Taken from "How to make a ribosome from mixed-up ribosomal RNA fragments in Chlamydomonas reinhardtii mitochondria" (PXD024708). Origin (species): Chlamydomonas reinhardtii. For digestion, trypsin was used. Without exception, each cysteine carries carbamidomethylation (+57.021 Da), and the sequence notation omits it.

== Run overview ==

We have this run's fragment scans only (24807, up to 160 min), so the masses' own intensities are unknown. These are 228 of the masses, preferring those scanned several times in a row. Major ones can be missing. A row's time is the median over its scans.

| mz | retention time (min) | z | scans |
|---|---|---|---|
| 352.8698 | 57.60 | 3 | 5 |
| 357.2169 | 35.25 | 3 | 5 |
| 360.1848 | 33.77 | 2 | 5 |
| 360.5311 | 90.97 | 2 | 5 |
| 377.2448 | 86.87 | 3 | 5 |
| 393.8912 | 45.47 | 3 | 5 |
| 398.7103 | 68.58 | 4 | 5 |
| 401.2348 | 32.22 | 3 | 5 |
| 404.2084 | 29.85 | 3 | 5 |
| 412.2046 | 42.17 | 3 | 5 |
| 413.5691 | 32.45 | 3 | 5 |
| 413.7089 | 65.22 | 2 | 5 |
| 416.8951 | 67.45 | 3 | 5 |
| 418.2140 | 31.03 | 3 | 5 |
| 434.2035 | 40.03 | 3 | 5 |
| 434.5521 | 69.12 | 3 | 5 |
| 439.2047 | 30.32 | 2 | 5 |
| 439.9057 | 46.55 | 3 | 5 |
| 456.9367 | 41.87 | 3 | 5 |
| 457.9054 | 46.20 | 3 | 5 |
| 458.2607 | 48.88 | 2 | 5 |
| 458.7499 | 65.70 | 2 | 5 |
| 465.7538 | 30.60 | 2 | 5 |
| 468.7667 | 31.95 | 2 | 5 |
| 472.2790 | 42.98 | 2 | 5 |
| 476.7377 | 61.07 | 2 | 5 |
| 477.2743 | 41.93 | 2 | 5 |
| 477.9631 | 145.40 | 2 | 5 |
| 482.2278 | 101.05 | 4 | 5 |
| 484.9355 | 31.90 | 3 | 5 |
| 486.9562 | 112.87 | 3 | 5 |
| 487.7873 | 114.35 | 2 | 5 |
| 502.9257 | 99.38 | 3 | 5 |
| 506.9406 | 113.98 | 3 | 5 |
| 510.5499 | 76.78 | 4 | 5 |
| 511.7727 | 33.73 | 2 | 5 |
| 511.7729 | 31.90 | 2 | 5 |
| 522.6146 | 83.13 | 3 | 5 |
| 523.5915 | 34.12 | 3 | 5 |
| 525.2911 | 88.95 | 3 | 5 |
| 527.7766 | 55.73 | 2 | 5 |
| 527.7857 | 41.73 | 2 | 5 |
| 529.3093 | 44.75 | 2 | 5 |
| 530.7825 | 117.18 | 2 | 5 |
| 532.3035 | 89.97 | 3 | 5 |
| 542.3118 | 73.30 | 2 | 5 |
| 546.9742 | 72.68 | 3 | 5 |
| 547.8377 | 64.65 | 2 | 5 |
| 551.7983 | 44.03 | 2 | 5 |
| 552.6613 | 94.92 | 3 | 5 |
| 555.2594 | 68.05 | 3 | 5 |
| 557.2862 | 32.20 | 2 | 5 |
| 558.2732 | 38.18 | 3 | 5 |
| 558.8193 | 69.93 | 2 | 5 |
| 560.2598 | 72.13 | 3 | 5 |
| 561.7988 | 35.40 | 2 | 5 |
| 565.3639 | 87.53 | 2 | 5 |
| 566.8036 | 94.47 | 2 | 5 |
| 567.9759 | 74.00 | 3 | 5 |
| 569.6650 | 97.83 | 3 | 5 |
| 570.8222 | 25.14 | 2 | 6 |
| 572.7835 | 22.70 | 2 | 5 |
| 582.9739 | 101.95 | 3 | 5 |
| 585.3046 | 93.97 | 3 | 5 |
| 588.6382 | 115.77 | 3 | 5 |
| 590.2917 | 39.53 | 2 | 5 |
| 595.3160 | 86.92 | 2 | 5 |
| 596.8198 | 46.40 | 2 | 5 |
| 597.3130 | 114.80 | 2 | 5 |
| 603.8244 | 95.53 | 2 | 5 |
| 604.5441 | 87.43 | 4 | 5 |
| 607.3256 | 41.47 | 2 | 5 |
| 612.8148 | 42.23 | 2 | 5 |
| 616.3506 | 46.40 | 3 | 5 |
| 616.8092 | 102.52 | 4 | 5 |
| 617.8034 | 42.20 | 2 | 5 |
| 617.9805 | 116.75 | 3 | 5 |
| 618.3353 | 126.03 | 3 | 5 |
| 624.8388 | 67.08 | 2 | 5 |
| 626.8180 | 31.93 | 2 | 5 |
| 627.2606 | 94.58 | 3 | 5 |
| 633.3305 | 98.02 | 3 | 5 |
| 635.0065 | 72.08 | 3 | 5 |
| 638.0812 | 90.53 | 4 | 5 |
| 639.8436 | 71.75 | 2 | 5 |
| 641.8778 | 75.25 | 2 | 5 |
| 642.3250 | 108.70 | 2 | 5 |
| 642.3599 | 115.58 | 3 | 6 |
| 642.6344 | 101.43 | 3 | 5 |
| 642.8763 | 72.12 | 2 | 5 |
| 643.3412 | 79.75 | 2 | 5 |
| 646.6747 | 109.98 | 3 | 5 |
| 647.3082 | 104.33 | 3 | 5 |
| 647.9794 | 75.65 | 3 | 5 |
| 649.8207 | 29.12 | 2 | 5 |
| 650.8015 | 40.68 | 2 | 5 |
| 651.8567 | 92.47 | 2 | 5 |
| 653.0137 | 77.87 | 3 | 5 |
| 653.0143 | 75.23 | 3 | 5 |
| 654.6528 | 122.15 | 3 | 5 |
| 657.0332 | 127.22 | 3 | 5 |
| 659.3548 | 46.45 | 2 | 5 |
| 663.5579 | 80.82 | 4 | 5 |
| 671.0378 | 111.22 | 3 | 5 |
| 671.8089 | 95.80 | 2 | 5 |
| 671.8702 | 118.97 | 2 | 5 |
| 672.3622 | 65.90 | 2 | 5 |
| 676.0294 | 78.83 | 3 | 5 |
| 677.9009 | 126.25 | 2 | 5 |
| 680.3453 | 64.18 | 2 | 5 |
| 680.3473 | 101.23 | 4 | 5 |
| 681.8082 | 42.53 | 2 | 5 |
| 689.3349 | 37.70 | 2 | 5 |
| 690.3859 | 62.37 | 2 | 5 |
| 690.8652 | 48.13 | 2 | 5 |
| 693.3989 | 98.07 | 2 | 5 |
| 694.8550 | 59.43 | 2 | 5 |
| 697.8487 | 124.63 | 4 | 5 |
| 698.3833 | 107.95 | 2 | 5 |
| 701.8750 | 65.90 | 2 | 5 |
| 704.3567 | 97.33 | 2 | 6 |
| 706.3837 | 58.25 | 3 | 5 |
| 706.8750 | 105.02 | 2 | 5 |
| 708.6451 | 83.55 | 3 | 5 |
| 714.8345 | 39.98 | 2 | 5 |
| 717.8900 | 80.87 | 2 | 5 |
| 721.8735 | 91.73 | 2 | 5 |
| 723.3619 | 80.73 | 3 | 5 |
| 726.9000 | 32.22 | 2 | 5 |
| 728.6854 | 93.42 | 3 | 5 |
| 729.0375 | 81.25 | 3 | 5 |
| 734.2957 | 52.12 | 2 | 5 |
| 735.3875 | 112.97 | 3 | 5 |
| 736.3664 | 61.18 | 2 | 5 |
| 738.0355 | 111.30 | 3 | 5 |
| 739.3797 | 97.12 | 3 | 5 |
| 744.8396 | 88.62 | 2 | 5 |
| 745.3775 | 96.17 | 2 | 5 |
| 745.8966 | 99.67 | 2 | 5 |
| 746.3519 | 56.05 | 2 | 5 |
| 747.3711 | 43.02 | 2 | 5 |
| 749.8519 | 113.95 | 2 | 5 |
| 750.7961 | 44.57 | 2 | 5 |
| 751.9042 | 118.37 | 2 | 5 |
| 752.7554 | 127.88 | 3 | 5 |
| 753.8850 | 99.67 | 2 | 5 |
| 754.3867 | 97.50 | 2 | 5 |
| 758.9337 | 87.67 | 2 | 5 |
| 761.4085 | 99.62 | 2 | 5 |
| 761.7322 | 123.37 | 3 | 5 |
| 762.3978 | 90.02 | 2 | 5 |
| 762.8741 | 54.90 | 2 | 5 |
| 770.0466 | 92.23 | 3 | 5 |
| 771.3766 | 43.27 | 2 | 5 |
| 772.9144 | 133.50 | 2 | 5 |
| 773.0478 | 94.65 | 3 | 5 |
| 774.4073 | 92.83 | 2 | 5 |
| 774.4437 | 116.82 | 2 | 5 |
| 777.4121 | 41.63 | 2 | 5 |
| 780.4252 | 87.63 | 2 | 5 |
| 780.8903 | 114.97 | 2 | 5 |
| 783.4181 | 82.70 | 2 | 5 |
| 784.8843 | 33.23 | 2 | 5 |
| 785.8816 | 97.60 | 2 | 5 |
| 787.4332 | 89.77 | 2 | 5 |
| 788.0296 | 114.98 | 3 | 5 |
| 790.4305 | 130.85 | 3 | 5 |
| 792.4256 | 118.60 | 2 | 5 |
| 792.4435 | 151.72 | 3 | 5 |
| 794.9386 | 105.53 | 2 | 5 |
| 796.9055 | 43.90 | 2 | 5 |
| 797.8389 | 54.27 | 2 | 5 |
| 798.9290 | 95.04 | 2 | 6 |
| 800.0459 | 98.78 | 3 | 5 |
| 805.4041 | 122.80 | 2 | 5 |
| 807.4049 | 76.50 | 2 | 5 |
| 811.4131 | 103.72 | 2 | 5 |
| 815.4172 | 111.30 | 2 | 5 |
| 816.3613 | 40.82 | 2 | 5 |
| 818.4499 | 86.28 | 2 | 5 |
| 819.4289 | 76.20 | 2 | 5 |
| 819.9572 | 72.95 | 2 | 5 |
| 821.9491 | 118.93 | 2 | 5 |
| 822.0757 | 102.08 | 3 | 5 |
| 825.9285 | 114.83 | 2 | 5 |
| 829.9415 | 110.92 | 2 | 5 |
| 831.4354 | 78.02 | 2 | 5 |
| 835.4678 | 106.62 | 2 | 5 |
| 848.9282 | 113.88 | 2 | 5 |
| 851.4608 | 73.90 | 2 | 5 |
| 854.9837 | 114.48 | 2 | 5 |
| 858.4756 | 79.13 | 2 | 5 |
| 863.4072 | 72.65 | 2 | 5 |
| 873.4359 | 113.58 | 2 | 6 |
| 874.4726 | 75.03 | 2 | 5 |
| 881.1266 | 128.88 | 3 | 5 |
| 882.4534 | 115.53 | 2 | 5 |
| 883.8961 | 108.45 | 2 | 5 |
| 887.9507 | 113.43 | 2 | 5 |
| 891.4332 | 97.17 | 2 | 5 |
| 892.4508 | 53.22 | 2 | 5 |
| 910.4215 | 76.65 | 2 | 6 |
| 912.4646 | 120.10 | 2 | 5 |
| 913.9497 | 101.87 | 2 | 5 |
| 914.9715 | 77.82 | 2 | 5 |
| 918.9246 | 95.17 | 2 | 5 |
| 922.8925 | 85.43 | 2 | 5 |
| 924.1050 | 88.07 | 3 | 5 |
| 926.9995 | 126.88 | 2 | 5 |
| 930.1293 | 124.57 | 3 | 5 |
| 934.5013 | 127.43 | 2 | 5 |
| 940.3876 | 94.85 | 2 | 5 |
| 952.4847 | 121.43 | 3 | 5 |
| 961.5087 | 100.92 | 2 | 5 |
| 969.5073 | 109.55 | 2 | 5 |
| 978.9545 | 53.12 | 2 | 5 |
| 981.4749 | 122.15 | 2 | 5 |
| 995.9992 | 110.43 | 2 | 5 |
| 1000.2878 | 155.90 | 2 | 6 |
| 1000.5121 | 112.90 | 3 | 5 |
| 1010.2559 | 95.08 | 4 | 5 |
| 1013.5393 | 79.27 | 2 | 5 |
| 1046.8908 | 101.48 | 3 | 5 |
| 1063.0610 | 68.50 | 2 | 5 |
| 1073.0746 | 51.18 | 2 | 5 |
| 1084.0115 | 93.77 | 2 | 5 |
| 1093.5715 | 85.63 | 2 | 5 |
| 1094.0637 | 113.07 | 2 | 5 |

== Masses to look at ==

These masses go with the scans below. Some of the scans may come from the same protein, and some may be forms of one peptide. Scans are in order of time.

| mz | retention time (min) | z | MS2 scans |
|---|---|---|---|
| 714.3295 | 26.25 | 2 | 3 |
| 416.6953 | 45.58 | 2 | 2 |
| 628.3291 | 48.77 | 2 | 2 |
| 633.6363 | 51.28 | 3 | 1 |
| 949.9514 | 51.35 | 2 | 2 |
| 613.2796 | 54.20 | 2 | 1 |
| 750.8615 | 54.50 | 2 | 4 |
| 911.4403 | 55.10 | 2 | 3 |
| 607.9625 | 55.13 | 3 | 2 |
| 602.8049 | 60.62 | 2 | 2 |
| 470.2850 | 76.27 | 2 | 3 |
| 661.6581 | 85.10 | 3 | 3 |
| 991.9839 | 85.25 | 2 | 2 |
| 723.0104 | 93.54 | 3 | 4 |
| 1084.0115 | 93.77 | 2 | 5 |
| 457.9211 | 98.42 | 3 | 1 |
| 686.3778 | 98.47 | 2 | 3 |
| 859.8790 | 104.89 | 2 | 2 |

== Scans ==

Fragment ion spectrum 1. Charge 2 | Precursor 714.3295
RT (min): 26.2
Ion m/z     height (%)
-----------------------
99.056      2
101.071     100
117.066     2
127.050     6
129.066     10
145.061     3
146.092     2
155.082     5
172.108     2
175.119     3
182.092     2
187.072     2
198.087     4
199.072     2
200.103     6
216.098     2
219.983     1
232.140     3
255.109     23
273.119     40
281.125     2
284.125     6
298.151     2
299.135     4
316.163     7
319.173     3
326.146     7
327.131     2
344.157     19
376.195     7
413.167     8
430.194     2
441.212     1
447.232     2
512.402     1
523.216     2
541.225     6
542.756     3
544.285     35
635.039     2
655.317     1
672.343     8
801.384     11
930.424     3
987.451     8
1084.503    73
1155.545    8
Match: GSQAPGEEQPAGSGR
Match probability: 0.99
Alternatives: n/a
Assigned peaks:
101.071: immonium Q
117.066: a2
127.050: b2-H2O
129.066: internal-AG
145.061: b2
155.082: internal-PG
172.108: internal-QA-CO
175.119: y1
187.072: internal-GE
198.087: internal-SQ-H2O
200.103: internal-QA
216.098: internal-SQ
232.140: y2
255.109: b3-H2O
273.119: b3
284.125: internal-PGE
316.163: a4
319.173: y3
326.146: b4-H2O
327.131: b4-NH3
344.157: b4
376.195: y4
413.167: internal-PGEE
441.212: b5
447.232: y5
541.225: internal-PGEEQ
542.756: y11++
544.285: y6
655.317: y7-NH3
672.343: y7
801.384: y8
930.424: y9
987.451: y10
1084.503: y11
1155.545: y12

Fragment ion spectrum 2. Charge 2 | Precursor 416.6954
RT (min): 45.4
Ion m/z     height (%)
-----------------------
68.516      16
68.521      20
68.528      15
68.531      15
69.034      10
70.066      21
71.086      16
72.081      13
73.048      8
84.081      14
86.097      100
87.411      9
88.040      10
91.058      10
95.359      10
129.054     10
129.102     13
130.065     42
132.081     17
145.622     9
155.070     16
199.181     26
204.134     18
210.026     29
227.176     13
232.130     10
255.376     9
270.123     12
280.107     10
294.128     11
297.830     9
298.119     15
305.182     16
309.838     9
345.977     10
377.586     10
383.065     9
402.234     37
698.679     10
Match: EWDPTGK
Match probability: 0.95
Alternatives: n/a
Assigned peaks:
70.066: immonium P
84.081: immonium K-NH3
88.040: immonium D
129.102: y1-H2O
204.134: y2
298.119: b2-H2O
305.182: y3
402.234: y4

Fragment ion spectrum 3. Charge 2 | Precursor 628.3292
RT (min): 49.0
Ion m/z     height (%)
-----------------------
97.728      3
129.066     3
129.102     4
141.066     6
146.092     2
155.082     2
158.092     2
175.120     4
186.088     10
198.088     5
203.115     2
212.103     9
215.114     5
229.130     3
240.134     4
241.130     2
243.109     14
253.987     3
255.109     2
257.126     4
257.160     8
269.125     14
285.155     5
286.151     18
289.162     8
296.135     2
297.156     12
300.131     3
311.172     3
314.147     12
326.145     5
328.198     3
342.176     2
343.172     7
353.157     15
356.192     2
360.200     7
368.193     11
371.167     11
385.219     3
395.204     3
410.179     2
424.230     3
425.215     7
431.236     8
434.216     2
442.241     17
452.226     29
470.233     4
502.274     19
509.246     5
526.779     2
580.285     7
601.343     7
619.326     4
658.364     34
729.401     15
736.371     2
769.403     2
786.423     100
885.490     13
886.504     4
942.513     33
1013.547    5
Match: GGAGAGVGAGVAAAGGR
Match probability: 0.99
Alternatives: n/a
Assigned peaks:
129.066: internal-GA
158.092: a3
175.120: y1
186.088: b3
215.114: y2-NH3
243.109: b4
257.126: internal-GAGA
285.155: internal-GAGV
286.151: a5
289.162: y3
296.135: b5-H2O
314.147: b5
343.172: y4-NH3
353.157: b6-H2O
360.200: y4
371.167: b6
431.236: y5
442.241: a7
452.226: b7-H2O
470.233: b7
502.274: y6
509.246: b8-H2O
580.285: b9-H2O
601.343: y7
619.326: prec-H2O++
658.364: y8
729.401: y9
736.371: b11-H2O
769.403: y10-NH3
786.423: y10
885.490: y11
942.513: y12
1013.547: y13

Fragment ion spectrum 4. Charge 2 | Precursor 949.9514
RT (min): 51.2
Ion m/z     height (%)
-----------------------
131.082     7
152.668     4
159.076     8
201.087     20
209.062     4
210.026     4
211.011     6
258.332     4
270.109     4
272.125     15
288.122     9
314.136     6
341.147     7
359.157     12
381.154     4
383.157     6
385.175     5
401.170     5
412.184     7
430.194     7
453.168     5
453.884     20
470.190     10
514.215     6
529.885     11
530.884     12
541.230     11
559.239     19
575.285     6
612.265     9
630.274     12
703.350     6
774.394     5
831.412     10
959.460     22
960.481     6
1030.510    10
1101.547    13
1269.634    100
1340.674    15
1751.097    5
Match: SAEAEAAPAAAGAGAGAGAGSAGR
Match probability: 0.98
Alternatives: n/a
Assigned peaks:
131.082: a2
159.076: b2
201.087: internal-AE
270.109: b3-H2O
272.125: internal-AEA
288.122: b3
341.147: b4-H2O
359.157: b4
401.170: internal-AEAE
470.190: b5-H2O
541.230: b6-H2O
559.239: b6
575.285: y7
612.265: b7-H2O
630.274: b7
703.350: y9
774.394: y10
831.412: y11
959.460: y13
1030.510: y14
1101.547: y15
1269.634: y17
1340.674: y18

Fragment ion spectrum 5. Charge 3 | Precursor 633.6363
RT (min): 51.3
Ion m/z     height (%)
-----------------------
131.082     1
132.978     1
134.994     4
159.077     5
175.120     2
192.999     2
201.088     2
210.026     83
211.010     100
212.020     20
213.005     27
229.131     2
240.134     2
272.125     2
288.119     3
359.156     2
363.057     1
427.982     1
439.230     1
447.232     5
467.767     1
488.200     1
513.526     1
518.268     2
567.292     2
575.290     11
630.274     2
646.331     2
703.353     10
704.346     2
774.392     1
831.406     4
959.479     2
The same neutral mass as scan 4, at another charge and at about the same time. Recurring here: that scan's b3, b4, b7, y7, y9, y10, y11 and y13.
Match: SAEAEAAPAAAGAGAGAGAGSAGR
Match probability: 0.99
Alternatives: n/a
Assigned peaks:
131.082: a2
159.077: b2
175.120: y1
288.119: b3
359.156: b4
447.232: y5
488.200: b5
518.268: y6
575.290: y7
630.274: b7
646.331: y8
703.353: y9
774.392: y10
831.406: y11
959.479: y13

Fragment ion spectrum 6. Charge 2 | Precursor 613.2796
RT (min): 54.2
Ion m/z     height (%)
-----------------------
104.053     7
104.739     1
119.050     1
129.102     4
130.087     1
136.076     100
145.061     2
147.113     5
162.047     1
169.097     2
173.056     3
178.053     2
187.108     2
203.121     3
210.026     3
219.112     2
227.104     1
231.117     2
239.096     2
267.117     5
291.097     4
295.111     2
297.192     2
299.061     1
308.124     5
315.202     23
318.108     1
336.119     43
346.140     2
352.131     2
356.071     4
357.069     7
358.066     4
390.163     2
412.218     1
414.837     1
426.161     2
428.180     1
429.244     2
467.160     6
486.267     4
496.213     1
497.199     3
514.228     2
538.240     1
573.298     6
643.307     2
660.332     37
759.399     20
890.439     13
Match: DGYMVSSGNPAK
Match probability: 0.99
Alternatives: n/a
Assigned peaks:
104.053: immonium M
129.102: y1-H2O
130.087: y1-NH3
136.076: immonium Y
145.061: a2
147.113: y1
169.097: internal-PA
173.056: b2
187.108: internal-VS
203.121: internal-MV-CO
231.117: internal-MV
267.117: internal-YM-CO
295.111: internal-YM
297.192: y3-H2O
308.124: a3
315.202: y3
318.108: b3-H2O
336.119: b3
352.131: internal-GYM
412.218: y4-NH3
429.244: y4
467.160: b4
486.267: y5
573.298: y6
643.307: y7-NH3
660.332: y7
759.399: y8
890.439: y9

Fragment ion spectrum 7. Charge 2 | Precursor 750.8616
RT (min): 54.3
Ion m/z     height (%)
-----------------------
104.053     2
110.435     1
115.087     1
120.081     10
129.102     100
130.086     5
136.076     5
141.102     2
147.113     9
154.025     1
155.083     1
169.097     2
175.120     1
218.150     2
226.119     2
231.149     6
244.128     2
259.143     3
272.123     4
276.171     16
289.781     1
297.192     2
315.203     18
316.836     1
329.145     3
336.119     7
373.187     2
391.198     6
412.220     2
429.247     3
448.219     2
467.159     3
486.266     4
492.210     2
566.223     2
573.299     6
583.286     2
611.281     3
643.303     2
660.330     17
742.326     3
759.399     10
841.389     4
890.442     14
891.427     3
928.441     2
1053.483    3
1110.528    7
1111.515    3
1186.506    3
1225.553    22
Compared with scan 6, this peptide measures about 275.16 Da heavier. Recurring here: that scan's y1, y3, y4, y5, y6, y7, y8 and y9. Shifted by that mass: that scan's b2 to 448.219 (b4 here), b3 to 611.281 (b5 here), b4 to 742.326 (b6 here).
Match: FKDGYMVSSGNPAK
Match probability: 0.99
Alternatives: n/a
Assigned peaks:
104.053: immonium M
120.081: immonium F
129.102: y1-H2O
130.086: y1-NH3
136.076: immonium Y
141.102: internal-PA-CO
147.113: y1
169.097: internal-PA
218.150: y2
244.128: internal-KD
259.143: b2-NH3
276.171: b2
297.192: y3-H2O
315.203: y3
336.119: internal-DGY
373.187: b3-H2O
391.198: b3
412.220: y4-NH3
429.247: y4
448.219: b4
467.159: internal-DGYM
486.266: y5
573.299: y6
583.286: a5
611.281: b5
643.303: y7-NH3
660.330: y7
742.326: b6
759.399: y8
841.389: b7
890.442: y9
1110.528: y11
1186.506: b11
1225.553: y12

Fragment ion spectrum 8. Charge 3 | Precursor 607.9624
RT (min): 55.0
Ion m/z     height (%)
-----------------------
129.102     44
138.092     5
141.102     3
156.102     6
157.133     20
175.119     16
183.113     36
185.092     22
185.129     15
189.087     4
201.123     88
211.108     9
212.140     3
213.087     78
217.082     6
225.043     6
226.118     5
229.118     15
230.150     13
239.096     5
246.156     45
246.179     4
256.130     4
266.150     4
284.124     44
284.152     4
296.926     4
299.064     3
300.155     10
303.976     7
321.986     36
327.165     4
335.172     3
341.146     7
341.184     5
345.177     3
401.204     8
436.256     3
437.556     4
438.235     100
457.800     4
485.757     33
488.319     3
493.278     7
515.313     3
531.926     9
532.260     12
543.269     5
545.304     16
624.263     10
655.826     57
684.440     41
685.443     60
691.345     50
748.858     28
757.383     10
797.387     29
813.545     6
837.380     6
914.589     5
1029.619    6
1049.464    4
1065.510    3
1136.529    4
Match: EVPDAPQDGRPDAVEAR
Match probability: 0.99
Alternatives: n/a
Assigned peaks:
175.119: y1
201.123: a2
211.108: b2-H2O
229.118: b2
246.156: y2
284.124: internal-PDA
341.146: internal-PQD
485.757: y9++
531.926: y15+++
532.260: y15+++ isotope
543.269: y10++
545.304: y5
624.263: internal-PDAPQD
655.826: y12++
691.345: y13++
748.858: y14++
757.383: y7
797.387: y15++
Likely co-fragmented peptide: ALDTKPVVITR, 2+, precursor 606.87. Ions: b2 185.129, b3 300.155, b4 401.204, y4 488.319, y6 684.440

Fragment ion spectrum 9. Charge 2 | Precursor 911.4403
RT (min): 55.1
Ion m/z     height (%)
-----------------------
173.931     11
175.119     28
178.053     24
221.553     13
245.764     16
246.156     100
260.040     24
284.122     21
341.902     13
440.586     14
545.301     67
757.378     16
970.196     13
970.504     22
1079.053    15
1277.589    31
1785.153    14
Same neutral mass as scan 8, in a different charge state and at about the same time. The peaks in common include that scan's y1, y2, y5 and y7.
Match: EVPDAPQDGRPDAVEAR
Match probability: 0.90
Alternatives: n/a
Assigned peaks:
175.119: y1
246.156: y2
284.122: internal-PDA
545.301: y5
757.378: y7
970.504: y9
1277.589: b12

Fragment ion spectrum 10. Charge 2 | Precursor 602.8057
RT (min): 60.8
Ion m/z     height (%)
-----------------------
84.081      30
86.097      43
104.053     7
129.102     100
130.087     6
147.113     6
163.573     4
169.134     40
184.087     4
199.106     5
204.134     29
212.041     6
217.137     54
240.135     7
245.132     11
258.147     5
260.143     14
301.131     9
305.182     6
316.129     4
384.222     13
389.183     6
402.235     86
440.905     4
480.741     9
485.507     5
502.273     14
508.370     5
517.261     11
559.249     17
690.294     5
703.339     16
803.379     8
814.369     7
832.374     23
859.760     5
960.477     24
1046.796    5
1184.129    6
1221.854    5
Against scan 2, the neutral mass is about 372.22 Da heavier. Recurring here: that scan's y2, y3 and y4.
Match: IMKEWDPTGK
Match probability: 0.99
Alternatives: n/a
Assigned peaks:
84.081: immonium K-NH3
86.097: immonium L/I
104.053: immonium M
129.102: y1-H2O
130.087: y1-NH3
147.113: y1
199.106: internal-PT
204.134: y2
217.137: a2
240.135: internal-KE-H2O
245.132: b2
258.147: internal-KE
260.143: internal-MK
305.182: y3
316.129: internal-EW
384.222: y4-H2O
389.183: internal-MKE
402.235: y4
480.741: y8++
502.273: b4
517.261: y5
559.249: internal-KEWD
703.339: y6
803.379: b6
814.369: y7-H2O
960.477: y8

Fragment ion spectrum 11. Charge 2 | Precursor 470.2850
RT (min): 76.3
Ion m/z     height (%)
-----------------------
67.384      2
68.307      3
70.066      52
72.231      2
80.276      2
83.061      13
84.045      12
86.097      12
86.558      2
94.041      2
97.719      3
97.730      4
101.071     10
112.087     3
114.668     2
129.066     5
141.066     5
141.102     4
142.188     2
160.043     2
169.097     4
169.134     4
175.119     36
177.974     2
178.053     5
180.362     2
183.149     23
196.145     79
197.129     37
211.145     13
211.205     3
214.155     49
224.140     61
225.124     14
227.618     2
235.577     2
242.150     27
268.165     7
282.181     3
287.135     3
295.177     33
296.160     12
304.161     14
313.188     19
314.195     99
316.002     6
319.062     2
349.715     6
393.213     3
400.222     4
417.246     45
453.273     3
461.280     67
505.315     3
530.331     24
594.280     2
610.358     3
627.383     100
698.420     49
Match: QLAPLLER
Match probability: 0.99
Alternatives: n/a
Assigned peaks:
70.066: immonium P
84.045: immonium E-H2O
86.097: immonium L/I
101.071: a1
112.087: immonium R-NH3
141.102: internal-AP-CO
169.097: internal-AP
175.119: y1
183.149: internal-PL-CO
211.145: internal-PL
214.155: a2
224.140: b2-H2O
225.124: b2-NH3
242.150: b2
282.181: internal-LAP
287.135: y2-NH3
295.177: b3-H2O
296.160: b3-NH3
304.161: y2
313.188: b3
314.195: y5++
349.715: y6++
393.213: b4-NH3
400.222: y3-NH3
417.246: y3
453.273: internal-PLLE
461.280: prec-H2O++
505.315: b5-H2O
530.331: y4
610.358: y5-NH3
627.383: y5
698.420: y6

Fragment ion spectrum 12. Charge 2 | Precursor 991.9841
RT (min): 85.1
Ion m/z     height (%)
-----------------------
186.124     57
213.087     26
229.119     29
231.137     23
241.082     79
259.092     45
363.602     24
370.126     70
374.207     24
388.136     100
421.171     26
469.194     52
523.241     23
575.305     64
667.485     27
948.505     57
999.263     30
Match: EEEVYQEKPYIGKEEL
Match probability: 0.90
Alternatives: n/a
Assigned peaks:
186.124: internal-GK
229.119: internal-EV
241.082: b2-H2O
259.092: b2
370.126: b3-H2O
374.207: internal-PYI
388.136: b3
421.171: internal-YQE
469.194: b4-H2O
575.305: y5
948.505: y8

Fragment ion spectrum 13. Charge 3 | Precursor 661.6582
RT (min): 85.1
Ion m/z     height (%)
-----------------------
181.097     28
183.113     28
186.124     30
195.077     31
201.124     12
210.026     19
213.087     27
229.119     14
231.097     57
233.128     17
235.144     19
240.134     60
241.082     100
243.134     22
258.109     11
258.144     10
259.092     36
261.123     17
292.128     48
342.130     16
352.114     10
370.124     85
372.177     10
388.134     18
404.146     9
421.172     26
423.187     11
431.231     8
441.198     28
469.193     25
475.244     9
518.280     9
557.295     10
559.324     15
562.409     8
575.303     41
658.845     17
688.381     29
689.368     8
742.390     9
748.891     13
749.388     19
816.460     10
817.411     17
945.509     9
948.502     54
The same neutral mass as scan 12, in a different charge state and at about the same time. Recurring here: scan 12's b2, b3, y5 and y8.
Match: EEEVYQEKPYIGKEEL
Match probability: 0.90
Alternatives: n/a
Assigned peaks:
186.124: internal-GK
201.124: internal-EV-CO
229.119: internal-EV
231.097: a2
233.128: internal-PY-CO
240.134: internal-EK-H2O
241.082: b2-H2O
243.134: y2-H2O
258.109: internal-QE
258.144: internal-EK
259.092: b2
261.123: internal-PY
292.128: internal-YQ
370.124: b3-H2O
372.177: y3-H2O
388.134: b3
421.172: internal-YQE
431.231: internal-PYIG
469.193: b4-H2O
518.280: y4
557.295: y5-H2O
559.324: internal-PYIGK
575.303: y5
658.845: y11-NH3++
688.381: y6
948.502: y8

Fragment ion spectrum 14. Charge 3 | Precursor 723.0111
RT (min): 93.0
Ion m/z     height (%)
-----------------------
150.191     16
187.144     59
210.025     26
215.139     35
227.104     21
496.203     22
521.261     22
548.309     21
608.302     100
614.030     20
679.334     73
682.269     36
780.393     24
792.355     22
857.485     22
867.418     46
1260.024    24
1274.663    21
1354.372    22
Match: TILGYPGPEDADASTASSTASR
Match probability: 0.90
Alternatives: n/a
Assigned peaks:
187.144: a2
215.139: b2
227.104: internal-PE
496.203: internal-PGPED
521.261: y5
548.309: b5
608.302: y6
679.334: y7
780.393: y8
867.418: y9

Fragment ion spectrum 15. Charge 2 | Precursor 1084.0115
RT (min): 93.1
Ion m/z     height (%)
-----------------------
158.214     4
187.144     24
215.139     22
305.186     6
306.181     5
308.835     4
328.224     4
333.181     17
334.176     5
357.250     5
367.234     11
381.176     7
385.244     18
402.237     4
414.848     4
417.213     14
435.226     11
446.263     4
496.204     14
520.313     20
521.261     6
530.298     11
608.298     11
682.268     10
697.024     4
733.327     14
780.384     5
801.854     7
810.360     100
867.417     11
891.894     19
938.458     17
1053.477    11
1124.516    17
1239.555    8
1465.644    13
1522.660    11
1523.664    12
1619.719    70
The same neutral mass as scan 14, in a different charge state and at about the same time. The peaks in common include scan 14's b2, y5, y6, y8 and y9.
Match: TILGYPGPEDADASTASSTASR
Match probability: 0.99
Alternatives: n/a
Assigned peaks:
187.144: a2
215.139: b2
328.224: b3
334.176: internal-LGY
357.250: a4
367.234: b4-H2O
381.176: internal-PGPE
385.244: b4
417.213: y4-NH3
496.204: internal-PGPED
521.261: y5
530.298: b5-H2O
608.298: y6
733.327: y15++
780.384: y8
801.854: y17-NH3++
810.360: y17++
867.417: y9
891.894: y18++
938.458: y10
1053.477: y11
1124.516: y12
1239.555: y13
1465.644: y15
1522.660: y16
1523.664: y16 isotope
1619.719: y17

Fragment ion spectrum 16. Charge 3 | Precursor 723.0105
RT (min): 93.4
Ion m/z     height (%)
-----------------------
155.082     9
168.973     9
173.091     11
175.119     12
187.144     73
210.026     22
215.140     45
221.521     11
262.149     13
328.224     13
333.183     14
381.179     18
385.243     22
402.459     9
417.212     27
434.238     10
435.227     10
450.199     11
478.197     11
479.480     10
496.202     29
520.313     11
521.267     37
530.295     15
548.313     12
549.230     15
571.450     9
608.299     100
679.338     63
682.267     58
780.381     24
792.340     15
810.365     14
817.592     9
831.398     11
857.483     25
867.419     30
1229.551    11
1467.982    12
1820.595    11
The same neutral mass as scan 15, in a different charge state and at about the same time. Shared peaks include that scan's b2, b3, b4, y5, y6, y8, y9 and y17++.
Match: TILGYPGPEDADASTASSTASR
Match probability: 0.99
Alternatives: n/a
Assigned peaks:
155.082: internal-PG
173.091: internal-TA
175.119: y1
187.144: a2
215.140: b2
262.149: y2
328.224: b3
333.183: y3
381.179: internal-PGPE
385.243: b4
417.212: y4-NH3
434.238: y4
496.202: internal-PGPED
520.313: a5
521.267: y5
530.295: b5-H2O
548.313: b5
608.299: y6
679.338: y7
780.381: y8
810.365: y17++
867.419: y9
1229.551: b12

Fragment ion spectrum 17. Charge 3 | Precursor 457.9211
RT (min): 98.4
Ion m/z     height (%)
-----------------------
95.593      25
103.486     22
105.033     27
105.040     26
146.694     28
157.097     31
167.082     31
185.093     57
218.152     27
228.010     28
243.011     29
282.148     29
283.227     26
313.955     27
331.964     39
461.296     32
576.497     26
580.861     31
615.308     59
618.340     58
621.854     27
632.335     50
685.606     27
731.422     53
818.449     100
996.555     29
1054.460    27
Match: EAVVDLIQQSAAK
Match probability: 0.90
Alternatives: n/a
Assigned peaks:
218.152: y2
282.148: b3-H2O
615.308: y6-NH3
621.854: y12++
632.335: y6
996.555: b9

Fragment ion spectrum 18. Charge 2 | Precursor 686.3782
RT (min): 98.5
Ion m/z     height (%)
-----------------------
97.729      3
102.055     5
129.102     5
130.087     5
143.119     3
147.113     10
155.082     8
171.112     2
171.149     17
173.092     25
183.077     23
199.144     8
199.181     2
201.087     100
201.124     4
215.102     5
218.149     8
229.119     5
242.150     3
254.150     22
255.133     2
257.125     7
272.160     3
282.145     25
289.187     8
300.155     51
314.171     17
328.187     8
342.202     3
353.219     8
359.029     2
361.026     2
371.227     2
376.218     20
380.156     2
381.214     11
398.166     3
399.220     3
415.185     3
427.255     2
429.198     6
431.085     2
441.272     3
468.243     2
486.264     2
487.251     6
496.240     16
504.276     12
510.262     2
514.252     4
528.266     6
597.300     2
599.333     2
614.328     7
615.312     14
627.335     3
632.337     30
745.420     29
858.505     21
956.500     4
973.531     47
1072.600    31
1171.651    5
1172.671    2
Match: EAVVDLIQQSAAK
Match probability: 0.99
Alternatives: n/a
Assigned peaks:
102.055: a1
129.102: y1-H2O
130.087: y1-NH3
143.119: internal-AV-CO
147.113: y1
171.112: internal-AV
171.149: internal-VV-CO
173.092: a2
183.077: b2-H2O
199.144: internal-VV
201.087: b2
201.124: y2-NH3
215.102: internal-VD
218.149: y2
229.119: internal-DL
242.150: internal-IQ
257.125: internal-QQ
272.160: a3
282.145: b3-H2O
289.187: y3
300.155: b3
314.171: internal-VVD
328.187: internal-VDL
342.202: internal-DLI
371.227: a4
376.218: y4
381.214: b4-H2O
399.220: b4
427.255: internal-VVDL
441.272: internal-VDLI
486.264: y5-H2O
487.251: y5-NH3
496.240: b5-H2O
504.276: y5
514.252: b5
614.328: y6-H2O
615.312: y6-NH3
627.335: b6
632.337: y6
745.420: y7
858.505: y8
956.500: y9-NH3
973.531: y9
1072.600: y10

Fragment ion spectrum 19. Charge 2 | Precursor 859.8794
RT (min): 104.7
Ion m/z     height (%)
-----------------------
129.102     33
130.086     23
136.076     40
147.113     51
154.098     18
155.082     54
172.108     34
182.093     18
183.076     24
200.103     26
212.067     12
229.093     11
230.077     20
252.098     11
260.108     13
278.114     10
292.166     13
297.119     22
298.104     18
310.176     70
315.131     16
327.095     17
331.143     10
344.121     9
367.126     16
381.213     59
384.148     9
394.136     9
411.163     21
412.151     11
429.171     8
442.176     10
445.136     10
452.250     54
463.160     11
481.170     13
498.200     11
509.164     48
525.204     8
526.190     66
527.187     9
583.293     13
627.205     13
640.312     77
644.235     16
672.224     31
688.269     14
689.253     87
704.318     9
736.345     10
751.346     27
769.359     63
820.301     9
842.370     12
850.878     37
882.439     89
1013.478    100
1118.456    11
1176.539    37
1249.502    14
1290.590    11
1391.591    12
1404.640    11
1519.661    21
Match: QADNNYMLEGMAAYK
Match probability: 0.99
Alternatives: n/a
Assigned peaks:
129.102: y1-H2O
130.086: y1-NH3
136.076: immonium Y
147.113: y1
172.108: a2
182.093: b2-H2O
183.076: b2-NH3
200.103: b2
229.093: internal-NN
230.077: internal-DN
260.108: internal-GMA
278.114: internal-NY
292.166: y2-H2O
297.119: b3-H2O
298.104: b3-NH3
310.176: y2
315.131: b3
331.143: internal-GMAA
344.121: internal-DNN
381.213: y3
411.163: b4-H2O
412.151: b4-NH3
429.171: b4
452.250: y4
525.204: b5-H2O
526.190: b5-NH3
583.293: y5
640.312: y6
688.269: b6-H2O
689.253: b6-NH3
751.346: y7-H2O
769.359: y7
820.301: b7-NH3
850.878: prec-H2O++
882.439: y8
1013.478: y9
1118.456: b10-H2O
1176.539: y10
1249.502: b11-H2O
1290.590: y11
1404.640: y12
1519.661: y13

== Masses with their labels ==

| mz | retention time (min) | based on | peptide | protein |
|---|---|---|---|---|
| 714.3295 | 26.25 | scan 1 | GSQAPGEEQPAGSGR | Uncharacterized protein (A8HUB6) |
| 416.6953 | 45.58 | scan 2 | EWDPTGK | 40S ribosomal protein S3 (A0A2K3E2C7) |
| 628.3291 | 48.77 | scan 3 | GGAGAGVGAGVAAAGGR | Uncharacterized protein (A8HUB6) |
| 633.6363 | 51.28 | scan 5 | SAEAEAAPAAAGAGAGAGAGSAGR | Uncharacterized protein (A8HUB6) |
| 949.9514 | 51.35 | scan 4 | SAEAEAAPAAAGAGAGAGAGSAGR | Uncharacterized protein (A8HUB6) |
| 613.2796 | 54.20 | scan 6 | DGYMVSSGNPAK | 40S ribosomal protein S3 (A0A2K3E2C7) |
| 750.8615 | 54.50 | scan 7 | FKDGYMVSSGNPAK | 40S ribosomal protein S3 (A0A2K3E2C7) |
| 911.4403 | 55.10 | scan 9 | EVPDAPQDGRPDAVEAR | Uncharacterized protein (A8HUB6) |
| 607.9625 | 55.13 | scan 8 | EVPDAPQDGRPDAVEAR | Uncharacterized protein (A8HUB6) |
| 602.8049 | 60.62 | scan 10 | IMKEWDPTGK | 40S ribosomal protein S3 (A0A2K3E2C7) |
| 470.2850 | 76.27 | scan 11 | QLAPLLER | Uncharacterized protein (A8HUB6) |
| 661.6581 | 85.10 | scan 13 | EEEVYQEKPYIGKEEL | 40S ribosomal protein S3 (A0A2K3E2C7) |
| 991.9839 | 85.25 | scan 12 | EEEVYQEKPYIGKEEL | 40S ribosomal protein S3 (A0A2K3E2C7) |
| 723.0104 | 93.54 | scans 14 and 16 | TILGYPGPEDADASTASSTASR | Uncharacterized protein (A8HUB6) |
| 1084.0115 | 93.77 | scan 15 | TILGYPGPEDADASTASSTASR | Uncharacterized protein (A8HUB6) |
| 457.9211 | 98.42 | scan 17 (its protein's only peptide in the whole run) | EAVVDLIQQSAAK | Uncharacterized protein (A8J2J1) (rests on one peptide) |
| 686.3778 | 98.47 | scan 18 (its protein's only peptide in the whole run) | EAVVDLIQQSAAK | Uncharacterized protein (A8J2J1) (rests on one peptide) |
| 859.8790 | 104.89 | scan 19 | QADNNYMLEGMAAYK | Uncharacterized protein (A8HUB6) |

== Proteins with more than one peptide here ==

- Scans 1, 3, 4, 5, 8, 9, 11, 14, 15, 16 and 19: 7 peptides of Uncharacterized protein (CHLRE_13g584500v5, A8HUB6). These scans cover residues 48-62, 88-109, 147-163, 169-183, 190-197 and 204-244 of its 248 residues.
- Scans 2, 6, 7, 10, 12 and 13: 5 peptides of 40S ribosomal protein S3 (CHLRE_02g102250v5, A0A2K3E2C7). These scans cover residues 109-122, 145-154 and 172-187 of its 187 residues.